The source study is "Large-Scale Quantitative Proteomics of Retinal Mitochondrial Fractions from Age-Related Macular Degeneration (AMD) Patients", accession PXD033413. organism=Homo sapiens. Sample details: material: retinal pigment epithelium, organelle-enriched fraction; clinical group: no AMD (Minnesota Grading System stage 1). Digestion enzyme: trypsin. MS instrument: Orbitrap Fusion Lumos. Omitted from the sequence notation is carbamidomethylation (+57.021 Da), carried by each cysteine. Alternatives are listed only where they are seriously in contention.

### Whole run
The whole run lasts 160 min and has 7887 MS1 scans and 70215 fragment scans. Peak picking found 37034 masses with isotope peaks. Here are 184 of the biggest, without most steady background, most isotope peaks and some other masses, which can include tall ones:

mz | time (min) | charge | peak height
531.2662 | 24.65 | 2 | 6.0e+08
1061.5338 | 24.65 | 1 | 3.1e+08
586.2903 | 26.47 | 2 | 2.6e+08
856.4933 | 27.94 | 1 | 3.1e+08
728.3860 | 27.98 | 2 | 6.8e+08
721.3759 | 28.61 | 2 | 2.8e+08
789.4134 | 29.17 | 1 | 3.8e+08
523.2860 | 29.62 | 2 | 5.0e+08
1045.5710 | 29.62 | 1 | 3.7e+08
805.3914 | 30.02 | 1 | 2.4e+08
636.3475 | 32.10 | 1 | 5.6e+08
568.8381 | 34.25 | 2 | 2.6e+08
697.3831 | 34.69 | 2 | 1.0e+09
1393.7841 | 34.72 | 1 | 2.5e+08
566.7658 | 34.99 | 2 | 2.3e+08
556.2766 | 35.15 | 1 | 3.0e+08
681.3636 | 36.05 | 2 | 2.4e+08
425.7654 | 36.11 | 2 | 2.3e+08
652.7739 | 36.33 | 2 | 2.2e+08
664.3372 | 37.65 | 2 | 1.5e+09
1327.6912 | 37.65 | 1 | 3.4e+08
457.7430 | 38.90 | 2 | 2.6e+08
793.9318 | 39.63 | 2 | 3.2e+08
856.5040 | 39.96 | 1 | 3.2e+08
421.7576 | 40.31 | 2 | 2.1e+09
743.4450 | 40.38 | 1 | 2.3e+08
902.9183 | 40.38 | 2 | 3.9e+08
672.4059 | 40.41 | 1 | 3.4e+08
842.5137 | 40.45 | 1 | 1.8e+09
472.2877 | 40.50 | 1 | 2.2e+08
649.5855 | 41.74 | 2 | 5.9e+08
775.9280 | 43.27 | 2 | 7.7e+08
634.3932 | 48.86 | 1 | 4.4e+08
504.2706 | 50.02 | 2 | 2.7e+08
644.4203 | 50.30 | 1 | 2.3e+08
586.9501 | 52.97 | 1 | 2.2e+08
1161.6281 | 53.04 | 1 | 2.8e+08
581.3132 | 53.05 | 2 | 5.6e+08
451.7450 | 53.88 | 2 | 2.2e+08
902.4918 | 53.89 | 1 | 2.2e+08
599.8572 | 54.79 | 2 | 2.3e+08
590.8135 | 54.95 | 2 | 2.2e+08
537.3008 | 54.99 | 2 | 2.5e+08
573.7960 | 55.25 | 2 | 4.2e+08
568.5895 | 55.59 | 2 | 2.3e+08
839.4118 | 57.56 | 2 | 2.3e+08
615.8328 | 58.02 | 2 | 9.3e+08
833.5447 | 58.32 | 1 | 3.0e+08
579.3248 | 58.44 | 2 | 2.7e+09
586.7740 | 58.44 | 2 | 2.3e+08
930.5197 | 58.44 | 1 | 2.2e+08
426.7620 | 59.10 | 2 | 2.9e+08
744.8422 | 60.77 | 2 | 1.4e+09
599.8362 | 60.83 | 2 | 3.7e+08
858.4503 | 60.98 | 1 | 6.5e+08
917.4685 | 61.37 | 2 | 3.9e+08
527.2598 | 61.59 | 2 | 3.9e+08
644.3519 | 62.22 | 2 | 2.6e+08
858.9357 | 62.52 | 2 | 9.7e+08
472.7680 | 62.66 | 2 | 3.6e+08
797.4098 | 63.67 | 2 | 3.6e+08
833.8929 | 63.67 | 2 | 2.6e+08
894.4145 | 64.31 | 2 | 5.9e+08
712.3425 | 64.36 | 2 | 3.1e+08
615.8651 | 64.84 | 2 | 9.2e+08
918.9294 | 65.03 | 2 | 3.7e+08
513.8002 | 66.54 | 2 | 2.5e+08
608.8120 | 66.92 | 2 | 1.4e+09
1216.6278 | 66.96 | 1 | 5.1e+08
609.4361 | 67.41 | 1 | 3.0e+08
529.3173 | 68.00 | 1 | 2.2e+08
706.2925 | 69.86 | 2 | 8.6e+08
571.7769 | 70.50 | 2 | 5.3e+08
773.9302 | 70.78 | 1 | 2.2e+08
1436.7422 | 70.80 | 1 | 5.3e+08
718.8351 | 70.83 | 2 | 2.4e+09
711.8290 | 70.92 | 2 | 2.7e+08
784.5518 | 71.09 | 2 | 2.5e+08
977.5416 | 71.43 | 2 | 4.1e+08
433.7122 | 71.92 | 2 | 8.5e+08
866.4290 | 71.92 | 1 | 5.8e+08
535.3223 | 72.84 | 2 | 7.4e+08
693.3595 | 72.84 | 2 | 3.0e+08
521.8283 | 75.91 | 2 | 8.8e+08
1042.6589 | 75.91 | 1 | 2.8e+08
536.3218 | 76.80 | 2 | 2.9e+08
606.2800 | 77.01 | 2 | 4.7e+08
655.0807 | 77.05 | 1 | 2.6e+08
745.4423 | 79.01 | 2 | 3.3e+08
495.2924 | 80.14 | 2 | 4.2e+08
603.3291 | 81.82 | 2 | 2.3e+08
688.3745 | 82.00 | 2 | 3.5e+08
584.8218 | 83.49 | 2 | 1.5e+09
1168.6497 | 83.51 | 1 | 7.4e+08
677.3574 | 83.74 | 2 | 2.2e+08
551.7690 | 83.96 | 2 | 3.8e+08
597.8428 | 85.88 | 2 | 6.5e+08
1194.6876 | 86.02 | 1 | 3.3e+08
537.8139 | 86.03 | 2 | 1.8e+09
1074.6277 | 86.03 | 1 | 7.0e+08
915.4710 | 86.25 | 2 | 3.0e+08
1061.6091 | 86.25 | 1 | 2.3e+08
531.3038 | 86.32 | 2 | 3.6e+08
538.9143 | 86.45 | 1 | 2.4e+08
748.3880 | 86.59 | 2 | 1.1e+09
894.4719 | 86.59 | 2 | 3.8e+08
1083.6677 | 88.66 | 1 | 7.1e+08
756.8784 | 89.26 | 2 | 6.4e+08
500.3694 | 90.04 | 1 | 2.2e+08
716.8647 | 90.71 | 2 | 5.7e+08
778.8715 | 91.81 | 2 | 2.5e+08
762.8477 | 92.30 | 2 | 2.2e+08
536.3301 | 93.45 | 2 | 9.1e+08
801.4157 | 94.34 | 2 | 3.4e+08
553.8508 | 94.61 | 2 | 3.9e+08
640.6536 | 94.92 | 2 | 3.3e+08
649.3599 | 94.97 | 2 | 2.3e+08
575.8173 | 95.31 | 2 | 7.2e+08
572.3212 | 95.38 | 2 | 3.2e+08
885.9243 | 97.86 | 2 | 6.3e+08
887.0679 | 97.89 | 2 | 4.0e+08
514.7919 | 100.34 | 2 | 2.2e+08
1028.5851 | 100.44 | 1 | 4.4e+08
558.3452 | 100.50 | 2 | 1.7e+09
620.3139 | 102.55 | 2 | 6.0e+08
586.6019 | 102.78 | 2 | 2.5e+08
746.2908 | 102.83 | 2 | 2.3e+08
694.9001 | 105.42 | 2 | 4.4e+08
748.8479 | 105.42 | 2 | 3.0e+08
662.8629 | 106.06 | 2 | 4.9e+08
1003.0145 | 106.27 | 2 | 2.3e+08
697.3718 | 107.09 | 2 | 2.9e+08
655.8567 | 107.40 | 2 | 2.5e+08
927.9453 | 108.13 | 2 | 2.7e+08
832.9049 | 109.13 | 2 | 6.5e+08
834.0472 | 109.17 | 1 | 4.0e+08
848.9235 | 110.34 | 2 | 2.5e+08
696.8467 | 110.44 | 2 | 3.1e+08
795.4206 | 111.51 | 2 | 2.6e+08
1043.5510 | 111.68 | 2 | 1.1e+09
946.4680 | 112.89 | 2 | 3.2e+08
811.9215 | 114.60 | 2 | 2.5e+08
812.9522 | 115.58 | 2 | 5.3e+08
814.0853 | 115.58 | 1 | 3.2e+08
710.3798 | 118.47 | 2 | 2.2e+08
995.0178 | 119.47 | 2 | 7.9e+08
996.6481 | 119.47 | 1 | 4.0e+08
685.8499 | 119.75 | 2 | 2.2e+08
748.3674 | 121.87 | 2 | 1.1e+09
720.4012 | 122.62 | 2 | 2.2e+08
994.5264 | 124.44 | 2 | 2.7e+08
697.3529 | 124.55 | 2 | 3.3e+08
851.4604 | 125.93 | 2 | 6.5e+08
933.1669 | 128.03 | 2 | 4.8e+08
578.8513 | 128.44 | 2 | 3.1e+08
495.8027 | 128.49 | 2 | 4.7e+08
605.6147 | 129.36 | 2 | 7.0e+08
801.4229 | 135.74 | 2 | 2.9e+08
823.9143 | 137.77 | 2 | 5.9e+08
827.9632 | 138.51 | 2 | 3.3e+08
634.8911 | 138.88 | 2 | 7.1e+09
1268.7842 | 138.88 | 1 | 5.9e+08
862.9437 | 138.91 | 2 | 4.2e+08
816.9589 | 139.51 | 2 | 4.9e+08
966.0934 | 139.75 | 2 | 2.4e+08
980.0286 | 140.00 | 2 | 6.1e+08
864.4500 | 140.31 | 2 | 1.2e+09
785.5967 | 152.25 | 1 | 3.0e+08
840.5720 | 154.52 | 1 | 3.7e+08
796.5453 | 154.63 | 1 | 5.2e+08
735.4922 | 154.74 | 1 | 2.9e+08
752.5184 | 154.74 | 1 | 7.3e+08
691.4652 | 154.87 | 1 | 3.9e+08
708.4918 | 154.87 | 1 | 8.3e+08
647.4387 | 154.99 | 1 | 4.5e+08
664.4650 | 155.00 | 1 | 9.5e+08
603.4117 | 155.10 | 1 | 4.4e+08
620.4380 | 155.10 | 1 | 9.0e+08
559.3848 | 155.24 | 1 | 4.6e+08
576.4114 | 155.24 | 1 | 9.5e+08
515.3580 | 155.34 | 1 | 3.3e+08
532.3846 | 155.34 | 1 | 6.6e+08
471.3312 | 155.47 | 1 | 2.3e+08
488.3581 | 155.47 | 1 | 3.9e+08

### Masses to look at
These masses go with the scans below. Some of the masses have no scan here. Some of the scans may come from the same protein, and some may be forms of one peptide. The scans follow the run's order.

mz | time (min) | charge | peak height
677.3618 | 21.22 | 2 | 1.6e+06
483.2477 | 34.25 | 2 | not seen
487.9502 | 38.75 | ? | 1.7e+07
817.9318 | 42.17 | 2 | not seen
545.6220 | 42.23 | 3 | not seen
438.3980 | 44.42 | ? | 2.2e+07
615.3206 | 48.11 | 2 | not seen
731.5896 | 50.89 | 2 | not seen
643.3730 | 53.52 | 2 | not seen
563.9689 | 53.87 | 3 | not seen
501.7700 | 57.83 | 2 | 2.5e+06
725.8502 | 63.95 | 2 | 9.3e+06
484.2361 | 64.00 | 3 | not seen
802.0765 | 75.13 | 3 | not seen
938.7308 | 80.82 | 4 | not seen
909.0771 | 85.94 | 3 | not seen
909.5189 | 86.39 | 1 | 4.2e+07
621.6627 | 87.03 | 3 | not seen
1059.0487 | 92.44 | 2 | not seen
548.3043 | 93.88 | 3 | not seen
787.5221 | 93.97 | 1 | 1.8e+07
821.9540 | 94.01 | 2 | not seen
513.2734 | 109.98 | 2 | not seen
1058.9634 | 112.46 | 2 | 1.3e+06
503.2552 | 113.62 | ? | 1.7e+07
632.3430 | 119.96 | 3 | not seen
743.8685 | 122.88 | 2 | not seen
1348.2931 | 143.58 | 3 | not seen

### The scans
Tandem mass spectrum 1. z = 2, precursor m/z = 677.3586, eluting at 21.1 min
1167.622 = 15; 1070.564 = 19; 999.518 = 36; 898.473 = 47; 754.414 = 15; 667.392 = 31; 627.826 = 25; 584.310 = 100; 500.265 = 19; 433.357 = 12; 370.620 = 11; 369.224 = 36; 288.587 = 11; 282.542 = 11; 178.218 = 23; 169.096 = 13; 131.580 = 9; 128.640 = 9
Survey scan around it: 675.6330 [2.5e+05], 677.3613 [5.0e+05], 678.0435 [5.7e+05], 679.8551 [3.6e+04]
Labelled peaks: none
Possible sequences: none found

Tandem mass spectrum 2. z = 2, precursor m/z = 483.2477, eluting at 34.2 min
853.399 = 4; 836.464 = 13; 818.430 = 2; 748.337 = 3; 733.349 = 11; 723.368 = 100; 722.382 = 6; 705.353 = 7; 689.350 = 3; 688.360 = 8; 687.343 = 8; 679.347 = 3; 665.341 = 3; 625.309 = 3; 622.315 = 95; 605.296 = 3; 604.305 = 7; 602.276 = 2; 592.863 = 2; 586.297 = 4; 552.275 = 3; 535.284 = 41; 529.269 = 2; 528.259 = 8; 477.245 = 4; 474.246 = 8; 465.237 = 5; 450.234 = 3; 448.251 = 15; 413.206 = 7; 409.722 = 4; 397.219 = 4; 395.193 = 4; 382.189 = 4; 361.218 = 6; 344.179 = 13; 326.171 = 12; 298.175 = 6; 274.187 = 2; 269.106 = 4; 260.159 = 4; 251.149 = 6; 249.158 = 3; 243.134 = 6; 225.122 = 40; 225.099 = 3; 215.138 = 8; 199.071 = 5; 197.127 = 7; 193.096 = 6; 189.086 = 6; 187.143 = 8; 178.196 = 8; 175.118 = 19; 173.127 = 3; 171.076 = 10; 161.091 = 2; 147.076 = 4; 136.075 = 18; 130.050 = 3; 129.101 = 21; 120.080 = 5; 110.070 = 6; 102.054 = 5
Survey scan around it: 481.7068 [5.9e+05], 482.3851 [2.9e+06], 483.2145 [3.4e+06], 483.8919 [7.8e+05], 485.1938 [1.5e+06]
Labelled peaks:
| m/z | ion |
|---|---|
| 175.118 | y1 |
| 274.187 | y2 |
| 361.218 | y3 |
| 448.251 | y4 |
| 535.284 | y5 |
| 622.315 | y6 |
| 723.368 | y7 |
| 130.050 | b1 |
| 243.134 | b2 |
| 344.179 | b3 |
| 604.305 | y6-H2O |
| 705.353 | y7-H2O |
| 818.430 | y8-H2O |
| 409.722 | y8-H2O++ |
| 225.122 | b2-H2O |
| 326.171 | b3-H2O |
| 413.206 | b4-H2O |
| 102.054 | a1 |
| 215.138 | a2 |
| 474.246 | parent-H2O++ |
| 161.091 | internal TS-CO |
| 171.076 | internal TS-H2O |
| 189.086 | internal TS |
Possible sequences: {"[+42.0106]-SLTSSSSVR": "very strong"}
Protein: CDGSH iron-sulfur domain-containing protein 1 (CISD1, Q9NZ45)

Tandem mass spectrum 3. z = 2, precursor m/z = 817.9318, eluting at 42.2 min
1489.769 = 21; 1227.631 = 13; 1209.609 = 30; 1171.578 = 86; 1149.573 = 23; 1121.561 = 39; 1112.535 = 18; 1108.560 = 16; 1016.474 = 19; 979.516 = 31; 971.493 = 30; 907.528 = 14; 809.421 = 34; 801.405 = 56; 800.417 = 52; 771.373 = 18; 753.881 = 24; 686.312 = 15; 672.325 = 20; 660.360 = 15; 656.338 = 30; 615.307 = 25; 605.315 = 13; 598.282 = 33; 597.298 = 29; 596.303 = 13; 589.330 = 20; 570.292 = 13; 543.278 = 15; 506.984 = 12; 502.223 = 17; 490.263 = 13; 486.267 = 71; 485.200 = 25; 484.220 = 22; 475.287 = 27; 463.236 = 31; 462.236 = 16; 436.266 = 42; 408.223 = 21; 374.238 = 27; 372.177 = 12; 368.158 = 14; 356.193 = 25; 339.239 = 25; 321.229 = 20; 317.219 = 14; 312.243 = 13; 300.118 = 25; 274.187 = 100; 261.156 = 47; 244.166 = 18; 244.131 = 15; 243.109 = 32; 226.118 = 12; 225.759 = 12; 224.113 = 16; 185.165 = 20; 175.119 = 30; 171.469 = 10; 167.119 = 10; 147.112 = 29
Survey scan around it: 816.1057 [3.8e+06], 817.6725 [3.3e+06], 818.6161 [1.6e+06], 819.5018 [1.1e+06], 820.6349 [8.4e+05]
Labelled peaks:
| m/z | ion |
|---|---|
| 147.112 | y1 |
| 261.156 | y2 |
| 408.223 | y3 |
| 656.338 | y5 |
| 771.373 | y6 |
| 971.493 | y8 |
| 753.881 | y13++ |
| 339.239 | b3 |
| 979.516 | b9 |
| 490.263 | b9++ |
| 1227.631 | b11 |
| 244.131 | y2-NH3 |
| 596.303 | y10-H2O++ |
| 321.229 | b3-H2O |
| 605.315 | b11-H2O++ |
| 809.421 | parent-NH3++ |
Possible sequences: {"KPISTHTVDFTFNK": "very strong"}
Protein: Integrin beta-5 (ITGB5, P18084)

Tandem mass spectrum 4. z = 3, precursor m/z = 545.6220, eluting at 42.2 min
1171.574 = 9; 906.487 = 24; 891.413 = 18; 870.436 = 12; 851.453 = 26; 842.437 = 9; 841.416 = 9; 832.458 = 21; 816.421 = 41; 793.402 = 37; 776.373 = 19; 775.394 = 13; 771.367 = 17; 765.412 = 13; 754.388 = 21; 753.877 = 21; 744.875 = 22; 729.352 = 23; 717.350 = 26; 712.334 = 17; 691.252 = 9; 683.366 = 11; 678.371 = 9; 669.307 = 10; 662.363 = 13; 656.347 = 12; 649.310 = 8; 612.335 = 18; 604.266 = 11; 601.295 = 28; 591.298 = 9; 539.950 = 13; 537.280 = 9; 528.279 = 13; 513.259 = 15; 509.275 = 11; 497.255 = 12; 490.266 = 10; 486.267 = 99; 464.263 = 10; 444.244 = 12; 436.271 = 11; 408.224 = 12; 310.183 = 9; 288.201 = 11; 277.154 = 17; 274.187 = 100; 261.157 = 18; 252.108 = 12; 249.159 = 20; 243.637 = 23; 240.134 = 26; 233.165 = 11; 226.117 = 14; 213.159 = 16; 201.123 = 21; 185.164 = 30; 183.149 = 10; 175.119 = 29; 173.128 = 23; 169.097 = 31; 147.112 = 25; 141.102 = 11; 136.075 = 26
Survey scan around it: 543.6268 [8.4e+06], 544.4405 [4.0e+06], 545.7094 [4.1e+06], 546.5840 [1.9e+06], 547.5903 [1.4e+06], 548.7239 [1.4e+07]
The same neutral mass as scan 3, in a different charge state and at about the same time. The peaks in common include that scan's b9++, y1, y2, y3, y5, y6 and y13++.
Labelled peaks:
| m/z | ion |
|---|---|
| 147.112 | y1 |
| 261.157 | y2 |
| 408.224 | y3 |
| 509.275 | y4 |
| 656.347 | y5 |
| 771.367 | y6 |
| 870.436 | y7 |
| 753.877 | y13++ |
| 765.412 | b7 |
| 490.266 | b9++ |
| 744.875 | b13++ |
| 539.950 | parent-NH3+++ |
Possible sequences: {"KPISTHTVDFTFNK": "strong"}
Protein: Integrin beta-5 (ITGB5, P18084)

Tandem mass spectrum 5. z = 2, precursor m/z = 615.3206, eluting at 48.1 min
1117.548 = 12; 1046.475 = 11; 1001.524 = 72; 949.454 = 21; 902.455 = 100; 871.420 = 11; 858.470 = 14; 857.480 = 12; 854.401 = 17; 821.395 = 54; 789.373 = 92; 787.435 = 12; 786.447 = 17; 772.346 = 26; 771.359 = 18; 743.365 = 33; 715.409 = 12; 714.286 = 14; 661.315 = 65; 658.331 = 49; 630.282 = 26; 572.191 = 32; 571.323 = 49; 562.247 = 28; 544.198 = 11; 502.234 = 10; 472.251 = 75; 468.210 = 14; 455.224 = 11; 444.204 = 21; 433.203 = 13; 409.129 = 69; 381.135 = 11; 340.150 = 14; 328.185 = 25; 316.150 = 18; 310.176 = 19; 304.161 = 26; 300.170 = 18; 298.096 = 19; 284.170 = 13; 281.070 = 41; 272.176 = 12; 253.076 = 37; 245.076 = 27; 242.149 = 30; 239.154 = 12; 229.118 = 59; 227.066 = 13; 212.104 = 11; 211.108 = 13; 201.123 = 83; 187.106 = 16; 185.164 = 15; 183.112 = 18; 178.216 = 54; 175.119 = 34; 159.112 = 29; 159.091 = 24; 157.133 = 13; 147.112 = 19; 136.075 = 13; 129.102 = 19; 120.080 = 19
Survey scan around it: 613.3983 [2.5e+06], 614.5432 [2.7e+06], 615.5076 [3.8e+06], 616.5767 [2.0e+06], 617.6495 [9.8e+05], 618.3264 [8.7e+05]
Labelled peaks:
| m/z | ion |
|---|---|
| 175.119 | y1 |
| 304.161 | y2 |
| 433.203 | y3 |
| 562.247 | y4 |
| 661.315 | y5 |
| 789.373 | y6 |
| 902.455 | y7 |
| 1001.524 | y8 |
| 229.118 | b2 |
| 328.185 | b3 |
| 771.359 | y6-H2O |
| 772.346 | y6-NH3 |
| 211.108 | b2-H2O |
| 310.176 | b3-H2O |
| 201.123 | a2 |
Possible sequences: {"EVVLQVEEER": "very strong"}
Protein: Myosin-14 (MYH14, Q7Z406)
Likely also present: EDLQLWCHK, charge 2, m/z 614.79; its peaks: y1 147.112, b2 245.076, y2 284.170, y3 444.204, y4 630.282, y5 743.365, y6 871.420

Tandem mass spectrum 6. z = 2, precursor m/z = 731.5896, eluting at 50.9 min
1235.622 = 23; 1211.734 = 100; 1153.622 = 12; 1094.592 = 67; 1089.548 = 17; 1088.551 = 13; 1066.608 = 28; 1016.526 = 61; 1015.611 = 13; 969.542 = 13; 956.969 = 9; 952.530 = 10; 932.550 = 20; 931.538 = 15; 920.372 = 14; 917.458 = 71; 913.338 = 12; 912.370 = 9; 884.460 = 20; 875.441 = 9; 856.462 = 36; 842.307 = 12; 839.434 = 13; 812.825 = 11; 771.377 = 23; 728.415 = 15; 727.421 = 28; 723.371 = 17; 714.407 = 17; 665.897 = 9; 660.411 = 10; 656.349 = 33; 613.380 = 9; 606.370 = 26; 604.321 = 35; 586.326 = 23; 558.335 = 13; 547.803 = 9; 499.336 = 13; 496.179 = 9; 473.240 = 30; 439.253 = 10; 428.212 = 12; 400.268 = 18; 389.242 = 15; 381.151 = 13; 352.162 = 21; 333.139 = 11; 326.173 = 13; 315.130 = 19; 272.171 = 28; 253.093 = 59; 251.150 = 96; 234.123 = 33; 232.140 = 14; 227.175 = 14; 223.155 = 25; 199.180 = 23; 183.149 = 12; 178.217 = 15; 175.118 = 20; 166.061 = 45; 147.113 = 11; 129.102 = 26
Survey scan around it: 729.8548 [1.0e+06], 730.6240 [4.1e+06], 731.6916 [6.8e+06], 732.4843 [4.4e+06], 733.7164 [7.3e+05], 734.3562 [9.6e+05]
Labelled peaks: none
Possible sequences: unidentified

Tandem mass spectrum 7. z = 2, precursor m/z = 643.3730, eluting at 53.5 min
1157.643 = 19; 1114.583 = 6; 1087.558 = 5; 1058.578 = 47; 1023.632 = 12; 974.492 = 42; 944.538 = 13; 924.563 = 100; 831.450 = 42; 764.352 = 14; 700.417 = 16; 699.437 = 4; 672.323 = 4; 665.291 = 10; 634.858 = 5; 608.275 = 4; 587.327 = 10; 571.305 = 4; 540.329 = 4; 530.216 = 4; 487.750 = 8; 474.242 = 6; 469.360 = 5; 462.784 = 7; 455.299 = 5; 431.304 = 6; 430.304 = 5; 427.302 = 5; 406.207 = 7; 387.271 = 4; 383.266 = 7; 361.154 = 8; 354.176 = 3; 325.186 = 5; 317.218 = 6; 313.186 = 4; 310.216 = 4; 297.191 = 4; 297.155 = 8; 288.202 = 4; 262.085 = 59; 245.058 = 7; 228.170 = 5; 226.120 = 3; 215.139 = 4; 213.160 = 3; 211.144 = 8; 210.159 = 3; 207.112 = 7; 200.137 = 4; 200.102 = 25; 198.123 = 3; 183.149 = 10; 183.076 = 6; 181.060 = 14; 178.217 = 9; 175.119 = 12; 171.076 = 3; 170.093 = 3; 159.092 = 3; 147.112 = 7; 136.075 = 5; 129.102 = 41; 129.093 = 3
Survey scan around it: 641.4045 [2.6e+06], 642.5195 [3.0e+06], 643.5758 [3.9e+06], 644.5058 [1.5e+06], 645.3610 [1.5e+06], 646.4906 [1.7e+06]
Labelled peaks:
| m/z | ion |
|---|---|
| 175.119 | y1 |
| 474.242 | y4 |
| 587.327 | y5 |
| 700.417 | y6 |
| 831.450 | y7 |
| 944.538 | y8 |
| 1058.578 | y9 |
| 1157.643 | y10 |
| 228.170 | b2 |
| 455.299 | b4 |
| 210.159 | b2-H2O |
| 211.144 | b2-NH3 |
| 325.186 | b3-NH3 |
| 427.302 | a4 |
| 634.858 | parent-NH3++ |
Possible sequences: {"KVNIMLLNGQR": "very strong"}
Protein: Tyrosine-protein phosphatase non-receptor type 13 (PTPN13, Q12923)

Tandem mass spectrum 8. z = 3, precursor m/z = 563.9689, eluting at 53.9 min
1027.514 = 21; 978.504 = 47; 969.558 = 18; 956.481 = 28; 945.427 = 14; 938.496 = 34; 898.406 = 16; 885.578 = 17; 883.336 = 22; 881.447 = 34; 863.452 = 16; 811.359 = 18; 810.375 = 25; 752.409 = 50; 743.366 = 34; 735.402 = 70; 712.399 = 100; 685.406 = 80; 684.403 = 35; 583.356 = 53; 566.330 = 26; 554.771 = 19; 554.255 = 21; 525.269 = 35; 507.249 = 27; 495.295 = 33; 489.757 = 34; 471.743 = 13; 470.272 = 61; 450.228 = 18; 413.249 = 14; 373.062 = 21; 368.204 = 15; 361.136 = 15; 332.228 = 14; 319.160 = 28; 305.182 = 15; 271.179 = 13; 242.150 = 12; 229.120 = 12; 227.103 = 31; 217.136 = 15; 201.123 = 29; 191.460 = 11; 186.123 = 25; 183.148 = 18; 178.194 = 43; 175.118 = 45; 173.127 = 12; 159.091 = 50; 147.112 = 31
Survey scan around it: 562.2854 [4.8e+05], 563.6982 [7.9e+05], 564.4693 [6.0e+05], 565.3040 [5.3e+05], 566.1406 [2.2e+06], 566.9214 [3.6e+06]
Labelled peaks:
| m/z | ion |
|---|---|
| 147.112 | y1 |
| 332.228 | y3 |
| 495.295 | y4 |
| 566.330 | y5 |
| 752.409 | y6 |
| 881.447 | y7 |
| 978.504 | y8 |
| 489.757 | y8++ |
| 470.272 | b4 |
| 583.356 | b5 |
| 712.399 | b6 |
| 938.496 | b8 |
| 684.403 | a6 |
| 159.091 | imm(W) |
Possible sequences: {"ARLEIEPEWAYGKK": "very strong"}
Protein: Peptidyl-prolyl cis-trans isomerase FKBP3 (FKBP3, Q00688)

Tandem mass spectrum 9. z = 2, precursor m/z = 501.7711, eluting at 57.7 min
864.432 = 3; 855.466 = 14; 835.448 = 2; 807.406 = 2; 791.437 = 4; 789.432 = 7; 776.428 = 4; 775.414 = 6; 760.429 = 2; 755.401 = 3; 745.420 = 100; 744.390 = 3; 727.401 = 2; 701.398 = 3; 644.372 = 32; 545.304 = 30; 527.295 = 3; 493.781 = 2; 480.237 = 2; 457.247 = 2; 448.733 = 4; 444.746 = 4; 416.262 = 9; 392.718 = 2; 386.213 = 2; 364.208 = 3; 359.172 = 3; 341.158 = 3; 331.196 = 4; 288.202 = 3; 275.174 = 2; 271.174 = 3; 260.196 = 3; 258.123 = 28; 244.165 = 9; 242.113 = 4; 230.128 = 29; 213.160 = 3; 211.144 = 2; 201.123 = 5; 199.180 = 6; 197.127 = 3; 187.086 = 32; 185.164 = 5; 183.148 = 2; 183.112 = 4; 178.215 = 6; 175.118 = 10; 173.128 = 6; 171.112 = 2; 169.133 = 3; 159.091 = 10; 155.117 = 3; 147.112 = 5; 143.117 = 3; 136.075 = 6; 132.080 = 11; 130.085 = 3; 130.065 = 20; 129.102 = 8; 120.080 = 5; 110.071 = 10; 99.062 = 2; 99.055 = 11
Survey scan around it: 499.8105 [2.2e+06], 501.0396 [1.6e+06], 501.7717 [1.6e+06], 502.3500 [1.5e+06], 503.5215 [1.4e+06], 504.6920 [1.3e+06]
Labelled peaks:
| m/z | ion |
|---|---|
| 175.118 | y1 |
| 288.202 | y2 |
| 416.262 | y3 |
| 545.304 | y4 |
| 644.372 | y5 |
| 745.420 | y6 |
| 258.123 | b2 |
| 359.172 | b3 |
| 271.174 | y2-NH3 |
| 527.295 | y4-H2O |
| 364.208 | y6-H2O++ |
| 457.247 | y7-H2O++ |
| 341.158 | b3-H2O |
| 230.128 | a2 |
| 173.128 | internal TV-CO |
| 183.112 | internal TV-H2O |
| 201.123 | internal TV |
| 159.091 | imm(W) |
Possible sequences: {"AWTVEQLR": "very strong"}
Protein: Peptidyl-prolyl cis-trans isomerase FKBP3 (FKBP3, Q00688)

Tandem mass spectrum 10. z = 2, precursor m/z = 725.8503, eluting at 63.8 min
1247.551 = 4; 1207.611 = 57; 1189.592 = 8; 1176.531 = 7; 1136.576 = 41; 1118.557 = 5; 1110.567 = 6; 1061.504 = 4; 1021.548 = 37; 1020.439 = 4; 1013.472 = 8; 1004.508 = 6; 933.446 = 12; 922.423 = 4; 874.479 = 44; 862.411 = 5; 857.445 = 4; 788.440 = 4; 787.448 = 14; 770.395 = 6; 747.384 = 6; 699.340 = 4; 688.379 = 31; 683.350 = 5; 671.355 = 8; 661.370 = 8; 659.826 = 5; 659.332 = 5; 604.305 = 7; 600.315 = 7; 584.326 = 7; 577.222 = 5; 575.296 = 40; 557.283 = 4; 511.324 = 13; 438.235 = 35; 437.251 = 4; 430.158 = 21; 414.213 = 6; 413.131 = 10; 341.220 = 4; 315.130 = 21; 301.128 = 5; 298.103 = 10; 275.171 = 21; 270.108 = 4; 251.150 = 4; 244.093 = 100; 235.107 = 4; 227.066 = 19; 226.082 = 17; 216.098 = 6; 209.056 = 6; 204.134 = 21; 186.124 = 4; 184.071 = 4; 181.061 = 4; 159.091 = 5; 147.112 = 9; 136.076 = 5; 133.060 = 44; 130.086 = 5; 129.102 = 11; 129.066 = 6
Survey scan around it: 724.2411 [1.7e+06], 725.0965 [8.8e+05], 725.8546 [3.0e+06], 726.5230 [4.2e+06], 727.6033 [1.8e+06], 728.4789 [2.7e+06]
Labelled peaks:
| m/z | ion |
|---|---|
| 147.112 | y1 |
| 204.134 | y2 |
| 275.171 | y3 |
| 438.235 | y4 |
| 575.296 | y5 |
| 688.379 | y6 |
| 787.448 | y7 |
| 874.479 | y8 |
| 1021.548 | y9 |
| 1136.576 | y10 |
| 1207.611 | y11 |
| 604.305 | y11++ |
| 244.093 | b2 |
| 315.130 | b3 |
| 430.158 | b4 |
| 577.222 | b5 |
| 1013.472 | b9 |
| 1176.531 | b10 |
| 129.102 | y1-H2O |
| 130.086 | y1-NH3 |
| 186.124 | y2-H2O |
| 671.355 | y6-NH3 |
| 857.445 | y8-NH3 |
| 1118.557 | y10-H2O |
| 1189.592 | y11-H2O |
| 659.332 | y12-H2O++ |
| 659.826 | y12-NH3++ |
| 226.082 | b2-H2O |
| 227.066 | b2-NH3 |
| 298.103 | b3-NH3 |
| 413.131 | b4-NH3 |
| 216.098 | a2 |
| 129.066 | internal AG |
| 235.107 | internal FS |
| 251.150 | internal LH |
| 301.128 | internal HY |
| 414.213 | internal LHY |
| 437.251 | internal SVLH |
| 136.076 | imm(Y) |
Possible sequences: {"DQADFSVLHYAGK": "very strong"}
Protein: Myosin-14 (MYH14, Q7Z406)

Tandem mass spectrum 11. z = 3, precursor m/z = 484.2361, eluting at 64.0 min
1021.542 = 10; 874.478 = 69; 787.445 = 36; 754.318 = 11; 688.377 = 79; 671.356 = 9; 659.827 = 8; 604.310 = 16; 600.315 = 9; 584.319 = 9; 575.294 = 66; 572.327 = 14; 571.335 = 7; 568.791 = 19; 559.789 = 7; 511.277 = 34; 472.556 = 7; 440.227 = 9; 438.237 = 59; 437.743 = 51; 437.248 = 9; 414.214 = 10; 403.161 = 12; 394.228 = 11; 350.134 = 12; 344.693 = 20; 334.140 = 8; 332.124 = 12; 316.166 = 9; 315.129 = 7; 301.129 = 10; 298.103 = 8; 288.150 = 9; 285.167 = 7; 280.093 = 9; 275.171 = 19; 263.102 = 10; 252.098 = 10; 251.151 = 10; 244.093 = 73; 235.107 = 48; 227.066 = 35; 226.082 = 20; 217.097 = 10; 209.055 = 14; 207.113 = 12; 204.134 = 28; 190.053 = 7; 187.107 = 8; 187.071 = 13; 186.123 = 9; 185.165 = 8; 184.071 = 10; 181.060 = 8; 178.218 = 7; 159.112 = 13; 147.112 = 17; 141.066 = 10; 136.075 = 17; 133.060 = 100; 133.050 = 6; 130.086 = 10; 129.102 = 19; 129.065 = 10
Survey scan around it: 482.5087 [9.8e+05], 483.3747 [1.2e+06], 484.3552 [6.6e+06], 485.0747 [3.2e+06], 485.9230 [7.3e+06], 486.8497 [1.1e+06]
Same neutral mass as scan 10, in a different charge state and at about the same time. Shared peaks include that scan's y3, y4, y5, y6, y7, y8, y9 and y11++.
Labelled peaks:
| m/z | ion |
|---|---|
| 147.112 | y1 |
| 204.134 | y2 |
| 275.171 | y3 |
| 438.237 | y4 |
| 575.294 | y5 |
| 288.150 | y5++ |
| 688.377 | y6 |
| 344.693 | y6++ |
| 787.445 | y7 |
| 394.228 | y7++ |
| 874.478 | y8 |
| 437.743 | y8++ |
| 1021.542 | y9 |
| 511.277 | y9++ |
| 568.791 | y10++ |
| 604.310 | y11++ |
| 244.093 | b2 |
| 315.129 | b3 |
| 129.102 | y1-H2O |
| 130.086 | y1-NH3 |
| 186.123 | y2-H2O |
| 187.107 | y2-NH3 |
| 671.356 | y6-NH3 |
| 559.789 | y10-H2O++ |
| 659.827 | y12-NH3++ |
| 226.082 | b2-H2O |
| 227.066 | b2-NH3 |
| 298.103 | b3-NH3 |
| 129.065 | internal AG |
| 187.071 | internal AD |
| 207.113 | internal FS-CO |
| 217.097 | internal FS-H2O |
| 235.107 | internal FS |
| 251.151 | internal LH |
| 263.102 | internal DF |
| 301.129 | internal HY |
| 332.124 | internal DFS-H2O |
| 334.140 | internal ADF |
| 350.134 | internal DFS |
| 414.214 | internal LHY |
| 437.248 | internal SVLH |
| 136.075 | imm(Y) |
Possible sequences: {"DQADFSVLHYAGK": "very strong"}
Protein: Myosin-14 (MYH14, Q7Z406)

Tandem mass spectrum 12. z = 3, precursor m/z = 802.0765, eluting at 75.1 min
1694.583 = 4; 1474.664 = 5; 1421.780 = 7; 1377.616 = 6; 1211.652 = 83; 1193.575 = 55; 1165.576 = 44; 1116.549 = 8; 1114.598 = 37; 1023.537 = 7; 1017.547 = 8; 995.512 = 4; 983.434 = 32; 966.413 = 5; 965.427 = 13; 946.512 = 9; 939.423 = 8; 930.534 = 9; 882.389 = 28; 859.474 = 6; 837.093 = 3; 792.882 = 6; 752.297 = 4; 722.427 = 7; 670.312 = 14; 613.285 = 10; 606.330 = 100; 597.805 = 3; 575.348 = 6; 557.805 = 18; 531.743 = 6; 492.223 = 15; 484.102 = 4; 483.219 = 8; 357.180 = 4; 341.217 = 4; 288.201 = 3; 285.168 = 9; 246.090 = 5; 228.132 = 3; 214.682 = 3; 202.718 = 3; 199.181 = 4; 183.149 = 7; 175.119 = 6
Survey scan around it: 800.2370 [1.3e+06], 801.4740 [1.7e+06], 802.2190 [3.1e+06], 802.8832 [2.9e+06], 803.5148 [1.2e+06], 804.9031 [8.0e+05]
Labelled peaks:
| m/z | ion |
|---|---|
| 175.119 | y1 |
| 288.201 | y2 |
| 575.348 | y5 |
| 722.427 | y6 |
| 859.474 | y7 |
| 946.512 | y8 |
| 1017.547 | y9 |
| 1114.598 | y10 |
| 557.805 | y10++ |
| 1211.652 | y11 |
| 606.330 | y11++ |
| 1421.780 | y13 |
| 285.168 | b2 |
| 613.285 | b5 |
| 670.312 | b6 |
| 882.389 | b8 |
| 983.434 | b9 |
| 492.223 | b9++ |
| 1193.575 | b11 |
| 965.427 | b9-H2O |
| 966.413 | b9-NH3 |
| 483.219 | b9-H2O++ |
| 531.743 | b10-H2O++ |
| 1165.576 | a11 |
Possible sequences: {"RQPCAGPDTPIPPASHFSLSLR": "very strong"}
Protein: Inositol polyphosphate 5-phosphatase K (INPP5K, Q9BT40)

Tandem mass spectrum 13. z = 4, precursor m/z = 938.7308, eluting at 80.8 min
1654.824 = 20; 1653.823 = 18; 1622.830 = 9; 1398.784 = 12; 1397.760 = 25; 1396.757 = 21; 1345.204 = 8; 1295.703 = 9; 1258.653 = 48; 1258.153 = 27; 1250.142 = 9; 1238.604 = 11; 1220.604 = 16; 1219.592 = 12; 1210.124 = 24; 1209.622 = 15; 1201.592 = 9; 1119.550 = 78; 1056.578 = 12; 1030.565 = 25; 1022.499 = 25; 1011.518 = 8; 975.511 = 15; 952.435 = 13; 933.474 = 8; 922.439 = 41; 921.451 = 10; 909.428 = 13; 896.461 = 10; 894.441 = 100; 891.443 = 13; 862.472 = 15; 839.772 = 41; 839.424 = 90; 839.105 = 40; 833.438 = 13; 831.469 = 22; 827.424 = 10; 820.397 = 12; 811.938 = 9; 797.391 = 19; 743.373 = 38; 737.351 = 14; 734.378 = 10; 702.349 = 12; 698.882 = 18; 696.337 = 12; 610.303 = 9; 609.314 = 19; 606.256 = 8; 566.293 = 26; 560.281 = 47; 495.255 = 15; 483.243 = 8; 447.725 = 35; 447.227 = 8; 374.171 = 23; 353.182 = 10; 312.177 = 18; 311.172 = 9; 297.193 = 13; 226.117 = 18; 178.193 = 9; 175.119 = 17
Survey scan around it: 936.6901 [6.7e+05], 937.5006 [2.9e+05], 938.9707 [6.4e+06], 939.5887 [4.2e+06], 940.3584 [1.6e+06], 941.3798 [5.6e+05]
Labelled peaks:
| m/z | ion |
|---|---|
| 175.119 | y1 |
| 312.177 | y2 |
| 609.314 | y5 |
| 696.337 | y6 |
| 797.391 | y7 |
| 894.441 | y8 |
| 447.725 | y8++ |
| 483.243 | y9++ |
| 1022.499 | y10 |
| 1119.550 | y11 |
| 560.281 | y11++ |
| 1220.604 | y12 |
| 743.373 | y15++ |
| 1653.823 | y17 |
| 827.424 | y17++ |
| 975.511 | y20++ |
| 1209.622 | y26++ |
| 1258.153 | y27++ |
| 839.105 | y27+++ |
| 896.461 | y29+++ |
| 702.349 | b6 |
| 952.435 | b8 |
| 734.378 | y15-H2O++ |
| 1654.824 | y34-H2O++ |
| 311.172 | b3-H2O |
| 1219.592 | b11-H2O |
| 226.117 | internal QP |
| 297.193 | internal PAK |
| 353.182 | internal PPGT |
| 374.171 | internal PFE |
| 495.255 | internal PPGTAA |
| 737.351 | internal PFESYI |
| 1210.124 | y26++ isotope |
| 1258.653 | y27++ isotope |
Possible sequences: {"LSQPFESYITAPPGTAAAPAKPAPPATPGAPTSPAEHR": "strong"}
Protein: Distal membrane-arm assembly complex protein 1 (DMAC1, Q96GE9)

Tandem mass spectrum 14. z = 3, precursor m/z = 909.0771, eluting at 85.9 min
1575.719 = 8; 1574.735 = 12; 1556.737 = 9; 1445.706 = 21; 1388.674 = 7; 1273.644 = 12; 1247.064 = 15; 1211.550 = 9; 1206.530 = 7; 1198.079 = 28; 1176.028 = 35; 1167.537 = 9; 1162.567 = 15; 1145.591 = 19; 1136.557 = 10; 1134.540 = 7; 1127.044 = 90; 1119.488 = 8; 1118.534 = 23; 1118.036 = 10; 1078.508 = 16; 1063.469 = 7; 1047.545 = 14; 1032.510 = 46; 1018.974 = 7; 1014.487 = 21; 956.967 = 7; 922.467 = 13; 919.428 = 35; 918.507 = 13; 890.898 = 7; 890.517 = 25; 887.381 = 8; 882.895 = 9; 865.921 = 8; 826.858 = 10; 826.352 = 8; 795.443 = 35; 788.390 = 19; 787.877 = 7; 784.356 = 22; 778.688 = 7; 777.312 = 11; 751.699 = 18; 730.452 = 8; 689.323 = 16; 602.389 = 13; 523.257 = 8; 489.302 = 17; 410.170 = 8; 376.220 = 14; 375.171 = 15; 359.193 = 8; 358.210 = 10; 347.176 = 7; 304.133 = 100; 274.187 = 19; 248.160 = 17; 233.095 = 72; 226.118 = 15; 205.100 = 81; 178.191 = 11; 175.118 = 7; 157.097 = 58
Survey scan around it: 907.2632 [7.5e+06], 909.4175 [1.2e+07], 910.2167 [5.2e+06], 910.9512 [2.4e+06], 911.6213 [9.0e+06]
Labelled peaks:
| m/z | ion |
|---|---|
| 248.160 | y2 |
| 376.220 | y3 |
| 489.302 | y4 |
| 602.389 | y5 |
| 730.452 | y6 |
| 918.507 | y8 |
| 1047.545 | y9 |
| 1162.567 | y10 |
| 1574.735 | y14 |
| 787.877 | y14++ |
| 865.921 | y15++ |
| 922.467 | y16++ |
| 1063.469 | y18++ |
| 1176.028 | y20++ |
| 1211.550 | y21++ |
| 1247.064 | y22++ |
| 233.095 | b2 |
| 304.133 | b3 |
| 375.171 | b4 |
| 358.210 | y3-H2O |
| 359.193 | y3-NH3 |
| 1556.737 | y14-H2O |
| 956.967 | y17-H3PO4++ |
| 1014.487 | y18-H3PO4++ |
| 1078.508 | y19-H3PO4++ |
| 1127.044 | y20-H3PO4++ |
| 1167.537 | y20-NH3++ |
| 1198.079 | y22-H3PO4++ |
| 205.100 | a2 |
| 347.176 | a4 |
| 226.118 | internal PQ |
Possible sequences: {"TMAAPQDS[+79.9663]LRPGEEDEGMQLLQTK": "very strong"}
Protein: Receptor for retinol uptake STRA6 (STRA6, Q9BX79)

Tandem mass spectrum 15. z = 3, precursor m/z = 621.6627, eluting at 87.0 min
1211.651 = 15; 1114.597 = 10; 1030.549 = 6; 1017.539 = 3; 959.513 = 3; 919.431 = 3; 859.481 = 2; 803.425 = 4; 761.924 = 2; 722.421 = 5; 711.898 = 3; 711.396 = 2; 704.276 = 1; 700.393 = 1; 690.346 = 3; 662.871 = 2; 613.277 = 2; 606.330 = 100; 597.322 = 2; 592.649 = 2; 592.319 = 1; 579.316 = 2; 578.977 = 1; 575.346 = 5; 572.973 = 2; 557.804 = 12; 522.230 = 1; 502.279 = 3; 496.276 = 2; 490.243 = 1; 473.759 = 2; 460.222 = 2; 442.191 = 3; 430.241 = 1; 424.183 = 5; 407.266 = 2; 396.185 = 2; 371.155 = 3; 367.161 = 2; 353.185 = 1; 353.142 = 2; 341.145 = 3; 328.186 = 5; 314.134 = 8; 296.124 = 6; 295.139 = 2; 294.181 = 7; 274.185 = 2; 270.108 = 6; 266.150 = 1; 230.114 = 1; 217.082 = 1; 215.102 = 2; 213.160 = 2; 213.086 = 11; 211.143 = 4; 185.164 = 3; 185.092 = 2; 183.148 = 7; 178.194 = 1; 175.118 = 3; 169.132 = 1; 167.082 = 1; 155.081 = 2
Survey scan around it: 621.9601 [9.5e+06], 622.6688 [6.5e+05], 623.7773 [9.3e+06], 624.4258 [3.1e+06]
Relative to scan 12, this peptide measures about 541.24 Da lighter. The peaks in common include scan 12's y5, y6, y7, y9, y10, y10++, y11 and y11++. Shifted by that mass: scan 12's b8 to 341.145 (b4 here), b9 to 442.191 (b5 here).
Labelled peaks:
| m/z | ion |
|---|---|
| 175.118 | y1 |
| 575.346 | y5 |
| 722.421 | y6 |
| 859.481 | y7 |
| 430.241 | y7++ |
| 473.759 | y8++ |
| 1017.539 | y9 |
| 1114.597 | y10 |
| 557.804 | y10++ |
| 1211.651 | y11 |
| 606.330 | y11++ |
| 662.871 | y12++ |
| 711.396 | y13++ |
| 761.924 | y14++ |
| 578.977 | y16+++ |
| 341.145 | b4 |
| 442.191 | b5 |
| 597.322 | y11-H2O++ |
| 424.183 | b5-H2O |
| 155.081 | internal GP |
| 183.148 | internal PI-CO |
| 185.092 | internal PD-CO |
| 211.143 | internal PI |
| 213.086 | internal PD |
| 217.082 | internal DT |
| 266.150 | internal PPA |
| 270.108 | internal GPD |
| 296.124 | internal PDT-H2O |
| 314.134 | internal PDT |
| 371.155 | internal GPDT |
| 490.243 | internal PPASH |
| 579.316 | y16+++ isotope |
| 711.898 | y13++ isotope |
Possible sequences: {"AGPDTPIPPASHFSLSLR": "very strong"}
Protein: Inositol polyphosphate 5-phosphatase K (INPP5K, Q9BT40)

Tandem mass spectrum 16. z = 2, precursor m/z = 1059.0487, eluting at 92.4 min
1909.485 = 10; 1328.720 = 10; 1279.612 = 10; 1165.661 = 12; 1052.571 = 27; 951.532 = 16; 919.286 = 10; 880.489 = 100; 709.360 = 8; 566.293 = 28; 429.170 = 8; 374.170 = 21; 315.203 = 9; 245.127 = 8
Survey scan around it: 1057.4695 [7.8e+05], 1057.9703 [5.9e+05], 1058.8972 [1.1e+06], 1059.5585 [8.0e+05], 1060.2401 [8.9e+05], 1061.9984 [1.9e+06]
Labelled peaks:
| m/z | ion |
|---|---|
| 315.203 | y3 |
| 880.489 | y10 |
| 951.532 | y11 |
| 1052.571 | y12 |
| 1165.661 | y13 |
| 1328.720 | y14 |
| 245.127 | internal PF |
| 374.170 | internal PFE |
Possible sequences: {"LSQPFESYITAPPGTAAAPAK": "strong"}
Protein: Distal membrane-arm assembly complex protein 1 (DMAC1, Q96GE9)

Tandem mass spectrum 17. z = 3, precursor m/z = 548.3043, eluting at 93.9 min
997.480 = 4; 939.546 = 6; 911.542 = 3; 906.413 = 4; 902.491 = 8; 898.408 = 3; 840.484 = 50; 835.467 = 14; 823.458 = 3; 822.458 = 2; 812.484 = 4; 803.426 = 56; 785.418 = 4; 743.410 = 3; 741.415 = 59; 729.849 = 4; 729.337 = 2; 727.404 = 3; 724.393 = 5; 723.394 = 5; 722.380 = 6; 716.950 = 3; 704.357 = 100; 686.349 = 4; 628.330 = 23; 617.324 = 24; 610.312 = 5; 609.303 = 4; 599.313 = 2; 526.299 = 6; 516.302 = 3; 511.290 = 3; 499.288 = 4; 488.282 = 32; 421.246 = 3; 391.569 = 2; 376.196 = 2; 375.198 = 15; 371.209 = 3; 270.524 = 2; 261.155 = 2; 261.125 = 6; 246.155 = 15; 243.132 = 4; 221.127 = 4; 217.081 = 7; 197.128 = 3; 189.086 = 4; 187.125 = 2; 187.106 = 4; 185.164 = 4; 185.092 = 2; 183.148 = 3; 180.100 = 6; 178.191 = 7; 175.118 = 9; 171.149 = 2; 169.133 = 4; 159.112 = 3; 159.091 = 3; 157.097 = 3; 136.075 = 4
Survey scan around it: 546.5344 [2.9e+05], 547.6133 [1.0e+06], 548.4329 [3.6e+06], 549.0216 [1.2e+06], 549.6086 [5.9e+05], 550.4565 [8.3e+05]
Labelled peaks:
| m/z | ion |
|---|---|
| 175.118 | y1 |
| 246.155 | y2 |
| 375.198 | y3 |
| 488.282 | y4 |
| 617.324 | y5 |
| 704.357 | y6 |
| 803.426 | y7 |
| 902.491 | y8 |
| 499.288 | b4 |
| 628.330 | b5 |
| 741.415 | b6 |
| 371.209 | b6++ |
| 840.484 | b7 |
| 939.546 | b8 |
| 599.313 | y5-H2O |
| 686.349 | y6-H2O |
| 785.418 | y7-H2O |
| 185.092 | b3-NH3++ |
| 724.393 | b6-NH3 |
| 823.458 | b7-NH3 |
| 812.484 | a7 |
| 159.112 | internal VS-CO |
| 187.106 | internal VS |
| 189.086 | internal SE-CO |
| 217.081 | internal SE |
| 243.132 | internal EL |
Possible sequences: {"KQELELVVSELEAR": "very strong"}
Protein: Myosin-14 (MYH14, Q7Z406)

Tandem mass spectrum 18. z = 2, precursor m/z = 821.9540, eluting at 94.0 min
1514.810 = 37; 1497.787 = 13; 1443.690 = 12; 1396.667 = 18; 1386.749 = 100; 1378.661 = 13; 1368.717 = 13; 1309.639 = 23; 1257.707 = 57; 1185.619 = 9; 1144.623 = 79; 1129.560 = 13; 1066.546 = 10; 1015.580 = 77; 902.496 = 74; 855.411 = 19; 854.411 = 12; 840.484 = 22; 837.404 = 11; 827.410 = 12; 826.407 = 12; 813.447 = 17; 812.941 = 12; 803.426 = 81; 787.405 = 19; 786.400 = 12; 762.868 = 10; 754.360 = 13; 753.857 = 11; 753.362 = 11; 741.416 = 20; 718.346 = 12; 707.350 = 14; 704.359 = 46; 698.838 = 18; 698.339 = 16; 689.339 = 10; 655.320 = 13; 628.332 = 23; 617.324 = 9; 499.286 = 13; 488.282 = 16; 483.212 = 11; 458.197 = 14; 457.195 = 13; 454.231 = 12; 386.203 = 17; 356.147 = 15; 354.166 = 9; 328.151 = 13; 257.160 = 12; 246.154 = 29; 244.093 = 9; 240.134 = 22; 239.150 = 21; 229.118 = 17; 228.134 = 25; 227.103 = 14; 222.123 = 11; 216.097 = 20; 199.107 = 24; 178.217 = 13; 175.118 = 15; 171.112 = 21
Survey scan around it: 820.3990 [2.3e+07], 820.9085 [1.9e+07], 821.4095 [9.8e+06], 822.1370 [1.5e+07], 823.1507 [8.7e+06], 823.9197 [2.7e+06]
The same neutral mass as scan 17, at another charge and at about the same time. Shared peaks include scan 17's b7, y1, y2, y4, y5, y6, y7 and y8.
Labelled peaks:
| m/z | ion |
|---|---|
| 175.118 | y1 |
| 246.154 | y2 |
| 488.282 | y4 |
| 617.324 | y5 |
| 704.359 | y6 |
| 803.426 | y7 |
| 902.496 | y8 |
| 1015.580 | y9 |
| 1144.623 | y10 |
| 1257.707 | y11 |
| 1386.749 | y12 |
| 1514.810 | y13 |
| 257.160 | b2 |
| 386.203 | b3 |
| 499.286 | b4 |
| 628.332 | b5 |
| 741.416 | b6 |
| 840.484 | b7 |
| 786.400 | y7-NH3 |
| 1497.787 | y13-NH3 |
| 239.150 | b2-H2O |
| 240.134 | b2-NH3 |
| 813.447 | parent-NH3++ |
Possible sequences: {"KQELELVVSELEAR": "very strong"}
Protein: Myosin-14 (MYH14, Q7Z406)

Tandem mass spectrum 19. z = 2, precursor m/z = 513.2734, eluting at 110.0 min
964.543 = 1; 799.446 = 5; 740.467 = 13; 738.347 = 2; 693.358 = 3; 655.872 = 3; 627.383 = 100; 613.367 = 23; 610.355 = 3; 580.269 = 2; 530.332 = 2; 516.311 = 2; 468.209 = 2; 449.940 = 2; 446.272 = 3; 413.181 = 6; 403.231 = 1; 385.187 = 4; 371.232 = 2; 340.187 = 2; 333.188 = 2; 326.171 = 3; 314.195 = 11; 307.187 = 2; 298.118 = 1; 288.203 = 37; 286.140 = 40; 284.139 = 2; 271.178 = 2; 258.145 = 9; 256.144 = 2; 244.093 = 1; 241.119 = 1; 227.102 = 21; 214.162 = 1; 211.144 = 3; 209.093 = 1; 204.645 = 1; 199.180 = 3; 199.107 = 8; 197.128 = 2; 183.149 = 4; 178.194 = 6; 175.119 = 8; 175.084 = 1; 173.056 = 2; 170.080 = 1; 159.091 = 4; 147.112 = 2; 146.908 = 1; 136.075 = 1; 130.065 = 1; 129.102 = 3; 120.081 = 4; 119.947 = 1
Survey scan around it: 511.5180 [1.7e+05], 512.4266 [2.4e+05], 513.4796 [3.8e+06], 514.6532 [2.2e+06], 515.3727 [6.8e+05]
Labelled peaks:
| m/z | ion |
|---|---|
| 175.119 | y1 |
| 288.203 | y2 |
| 403.231 | y3 |
| 799.446 | y6 |
| 227.102 | b2 |
| 340.187 | b3 |
| 738.347 | b6 |
| 271.178 | y2-NH3 |
| 209.093 | b2-H2O |
| 199.107 | a2 |
| 159.091 | imm(W) |
Possible sequences: {"EPLPWDLR": "strong"}
Protein: Receptor-interacting serine/threonine-protein kinase 4 (RIPK4, P57078)

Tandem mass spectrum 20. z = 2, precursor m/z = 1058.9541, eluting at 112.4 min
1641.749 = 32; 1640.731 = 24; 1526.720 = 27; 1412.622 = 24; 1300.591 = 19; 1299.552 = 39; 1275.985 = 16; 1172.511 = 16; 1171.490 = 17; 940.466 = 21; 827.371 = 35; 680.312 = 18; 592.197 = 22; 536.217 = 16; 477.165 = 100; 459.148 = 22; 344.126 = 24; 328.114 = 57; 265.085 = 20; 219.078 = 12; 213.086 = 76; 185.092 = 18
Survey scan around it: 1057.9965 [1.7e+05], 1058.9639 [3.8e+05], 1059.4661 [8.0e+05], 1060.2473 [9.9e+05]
Labelled peaks:
| m/z | ion |
|---|---|
| 265.085 | y2 |
| 477.165 | y4 |
| 592.197 | y5 |
| 827.371 | b8 |
| 940.466 | b9 |
| 1299.552 | b12 |
| 1412.622 | b13 |
| 1640.731 | b15 |
| 459.148 | y4-H2O |
| 680.312 | b7-H2O |
| 185.092 | internal DP-CO |
| 213.086 | internal DP |
| 219.078 | internal MS |
| 328.114 | internal DPD |
| 344.126 | internal PDM |
Possible sequences: {"VGHMSSVELDDELLDPDMD": "strong"}
Protein: H(+)/Cl(-) exchange transporter 7 (CLCN7, P51798)

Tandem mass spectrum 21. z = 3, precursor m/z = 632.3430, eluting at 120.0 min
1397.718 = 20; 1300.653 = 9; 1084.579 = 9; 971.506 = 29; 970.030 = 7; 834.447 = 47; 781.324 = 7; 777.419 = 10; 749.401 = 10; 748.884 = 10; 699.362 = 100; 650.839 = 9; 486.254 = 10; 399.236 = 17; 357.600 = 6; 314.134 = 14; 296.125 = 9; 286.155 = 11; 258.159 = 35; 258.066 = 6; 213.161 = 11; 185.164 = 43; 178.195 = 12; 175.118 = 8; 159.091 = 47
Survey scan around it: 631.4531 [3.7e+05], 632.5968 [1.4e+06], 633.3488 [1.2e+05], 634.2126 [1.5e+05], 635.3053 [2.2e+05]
Labelled peaks:
| m/z | ion |
|---|---|
| 175.118 | y1 |
| 777.419 | y7 |
| 834.447 | y8 |
| 971.506 | y9 |
| 486.254 | y9++ |
| 1084.579 | y10 |
| 1300.653 | y12 |
| 650.839 | y12++ |
| 1397.718 | y13 |
| 699.362 | y13++ |
| 748.884 | y14++ |
| 213.161 | b2 |
| 399.236 | b3 |
| 185.164 | a2 |
| 258.159 | internal VW-CO |
| 286.155 | internal VW |
| 296.125 | internal PSE-H2O |
| 314.134 | internal PSE |
| 159.091 | imm(W) |
Possible sequences: {"LVWVPSELHGFEAAALR": "very strong"}
Protein: Myosin-14 (MYH14, Q7Z406)

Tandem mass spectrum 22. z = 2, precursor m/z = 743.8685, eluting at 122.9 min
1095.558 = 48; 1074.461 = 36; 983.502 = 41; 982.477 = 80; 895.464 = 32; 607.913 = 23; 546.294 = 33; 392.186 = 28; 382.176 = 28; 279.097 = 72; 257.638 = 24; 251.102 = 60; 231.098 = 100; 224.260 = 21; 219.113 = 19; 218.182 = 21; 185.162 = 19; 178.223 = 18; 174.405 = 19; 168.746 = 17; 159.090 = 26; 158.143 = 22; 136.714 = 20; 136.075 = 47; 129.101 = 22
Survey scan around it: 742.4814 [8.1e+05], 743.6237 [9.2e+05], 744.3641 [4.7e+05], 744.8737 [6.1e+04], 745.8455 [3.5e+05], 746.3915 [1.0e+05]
Labelled peaks:
| m/z | ion |
|---|---|
| 546.294 | y5 |
| 982.477 | y8 |
| 1095.558 | y9 |
| 279.097 | b2 |
| 392.186 | b3 |
| 251.102 | a2 |
| 136.075 | imm(Y) |
| 159.090 | imm(W) |
Possible sequences: {"DYILSWYGNLSR": "strong"}
Protein: Sorting nexin-25 (SNX25, Q9H3E2)

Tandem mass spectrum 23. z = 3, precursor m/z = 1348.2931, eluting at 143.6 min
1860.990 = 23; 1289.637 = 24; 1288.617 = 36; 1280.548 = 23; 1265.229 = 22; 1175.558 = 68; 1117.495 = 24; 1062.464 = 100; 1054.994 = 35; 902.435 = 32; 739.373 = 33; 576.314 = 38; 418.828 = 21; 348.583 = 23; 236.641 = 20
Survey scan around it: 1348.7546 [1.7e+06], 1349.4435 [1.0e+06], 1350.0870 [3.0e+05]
Labelled peaks:
| m/z | ion |
|---|---|
| 576.314 | y5 |
| 739.373 | y6 |
| 902.435 | y7 |
| 1062.464 | y8 |
| 1175.558 | y9 |
| 1288.617 | y10 |
| 1117.495 | b10 |
| 1280.548 | b11 |
Possible sequences: {"VSCSDNLNQVYIDISNIPTTEDEFLLCYYSNSLR": "weak"}
Protein: Inositol polyphosphate 5-phosphatase K (INPP5K, Q9BT40), if the peptide is right

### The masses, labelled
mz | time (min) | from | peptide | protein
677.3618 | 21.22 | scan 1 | unlabelled | -
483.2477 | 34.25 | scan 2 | [+42.0106]-SLTSSSSVR | CISD1
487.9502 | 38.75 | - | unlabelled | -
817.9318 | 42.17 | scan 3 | KPISTHTVDFTFNK | ITGB5
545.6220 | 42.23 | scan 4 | KPISTHTVDFTFNK | ITGB5
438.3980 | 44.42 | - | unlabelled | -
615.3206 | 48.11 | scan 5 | EVVLQVEEER | MYH14
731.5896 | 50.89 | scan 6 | unlabelled | -
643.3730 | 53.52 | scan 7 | KVNIMLLNGQR | PTPN13
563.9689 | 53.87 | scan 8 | ARLEIEPEWAYGKK | FKBP3
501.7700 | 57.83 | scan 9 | AWTVEQLR | FKBP3
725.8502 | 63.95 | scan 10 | DQADFSVLHYAGK | MYH14
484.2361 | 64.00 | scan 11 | DQADFSVLHYAGK | MYH14
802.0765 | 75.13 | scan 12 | RQPCAGPDTPIPPASHFSLSLR | INPP5K
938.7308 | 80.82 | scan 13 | LSQPFESYITAPPGTAAAPAKPAPPATPGAPTSPAEHR | DMAC1
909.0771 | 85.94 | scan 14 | TMAAPQDS[+79.9663]LRPGEEDEGMQLLQTK | STRA6
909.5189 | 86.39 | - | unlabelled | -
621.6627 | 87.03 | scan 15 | AGPDTPIPPASHFSLSLR | INPP5K
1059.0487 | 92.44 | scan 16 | LSQPFESYITAPPGTAAAPAK | DMAC1
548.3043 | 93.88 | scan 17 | KQELELVVSELEAR | MYH14
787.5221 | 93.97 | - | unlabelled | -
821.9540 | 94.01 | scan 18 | KQELELVVSELEAR | MYH14
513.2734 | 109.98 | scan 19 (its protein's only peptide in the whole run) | EPLPWDLR | RIPK4 (rests on one peptide)
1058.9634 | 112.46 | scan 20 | VGHMSSVELDDELLDPDMD | CLCN7
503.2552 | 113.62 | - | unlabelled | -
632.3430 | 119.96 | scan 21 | LVWVPSELHGFEAAALR | MYH14
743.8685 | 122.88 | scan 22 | DYILSWYGNLSR | SNX25
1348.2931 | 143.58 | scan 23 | VSCSDNLNQVYIDISNIPTTEDEFLLCYYSNSLR (uncertain) | INPP5K, if the peptide is right

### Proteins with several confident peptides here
- Scans 5, 10, 11, 17, 18 and 21: 4 peptides of Myosin-14 (MYH14, Q7Z406). These scans cover residues 55-71, 590-602, 934-947 and 1870-1879 of its 1995 residues.
- Scans 8 and 9: 2 peptides of Peptidyl-prolyl cis-trans isomerase FKBP3 (FKBP3, Q00688). These scans cover residues 9-16 and 188-201 of its 224 residues.
- Scans 12 and 15: 2 peptides of Inositol polyphosphate 5-phosphatase K (INPP5K, Q9BT40). These scans cover residues 277-298 of its 448 residues. Scan 23 may belong here too.
- Scans 13 and 16: 2 peptides of Distal membrane-arm assembly complex protein 1 (DMAC1, Q96GE9). These scans cover residues 5-42 of its 116 residues.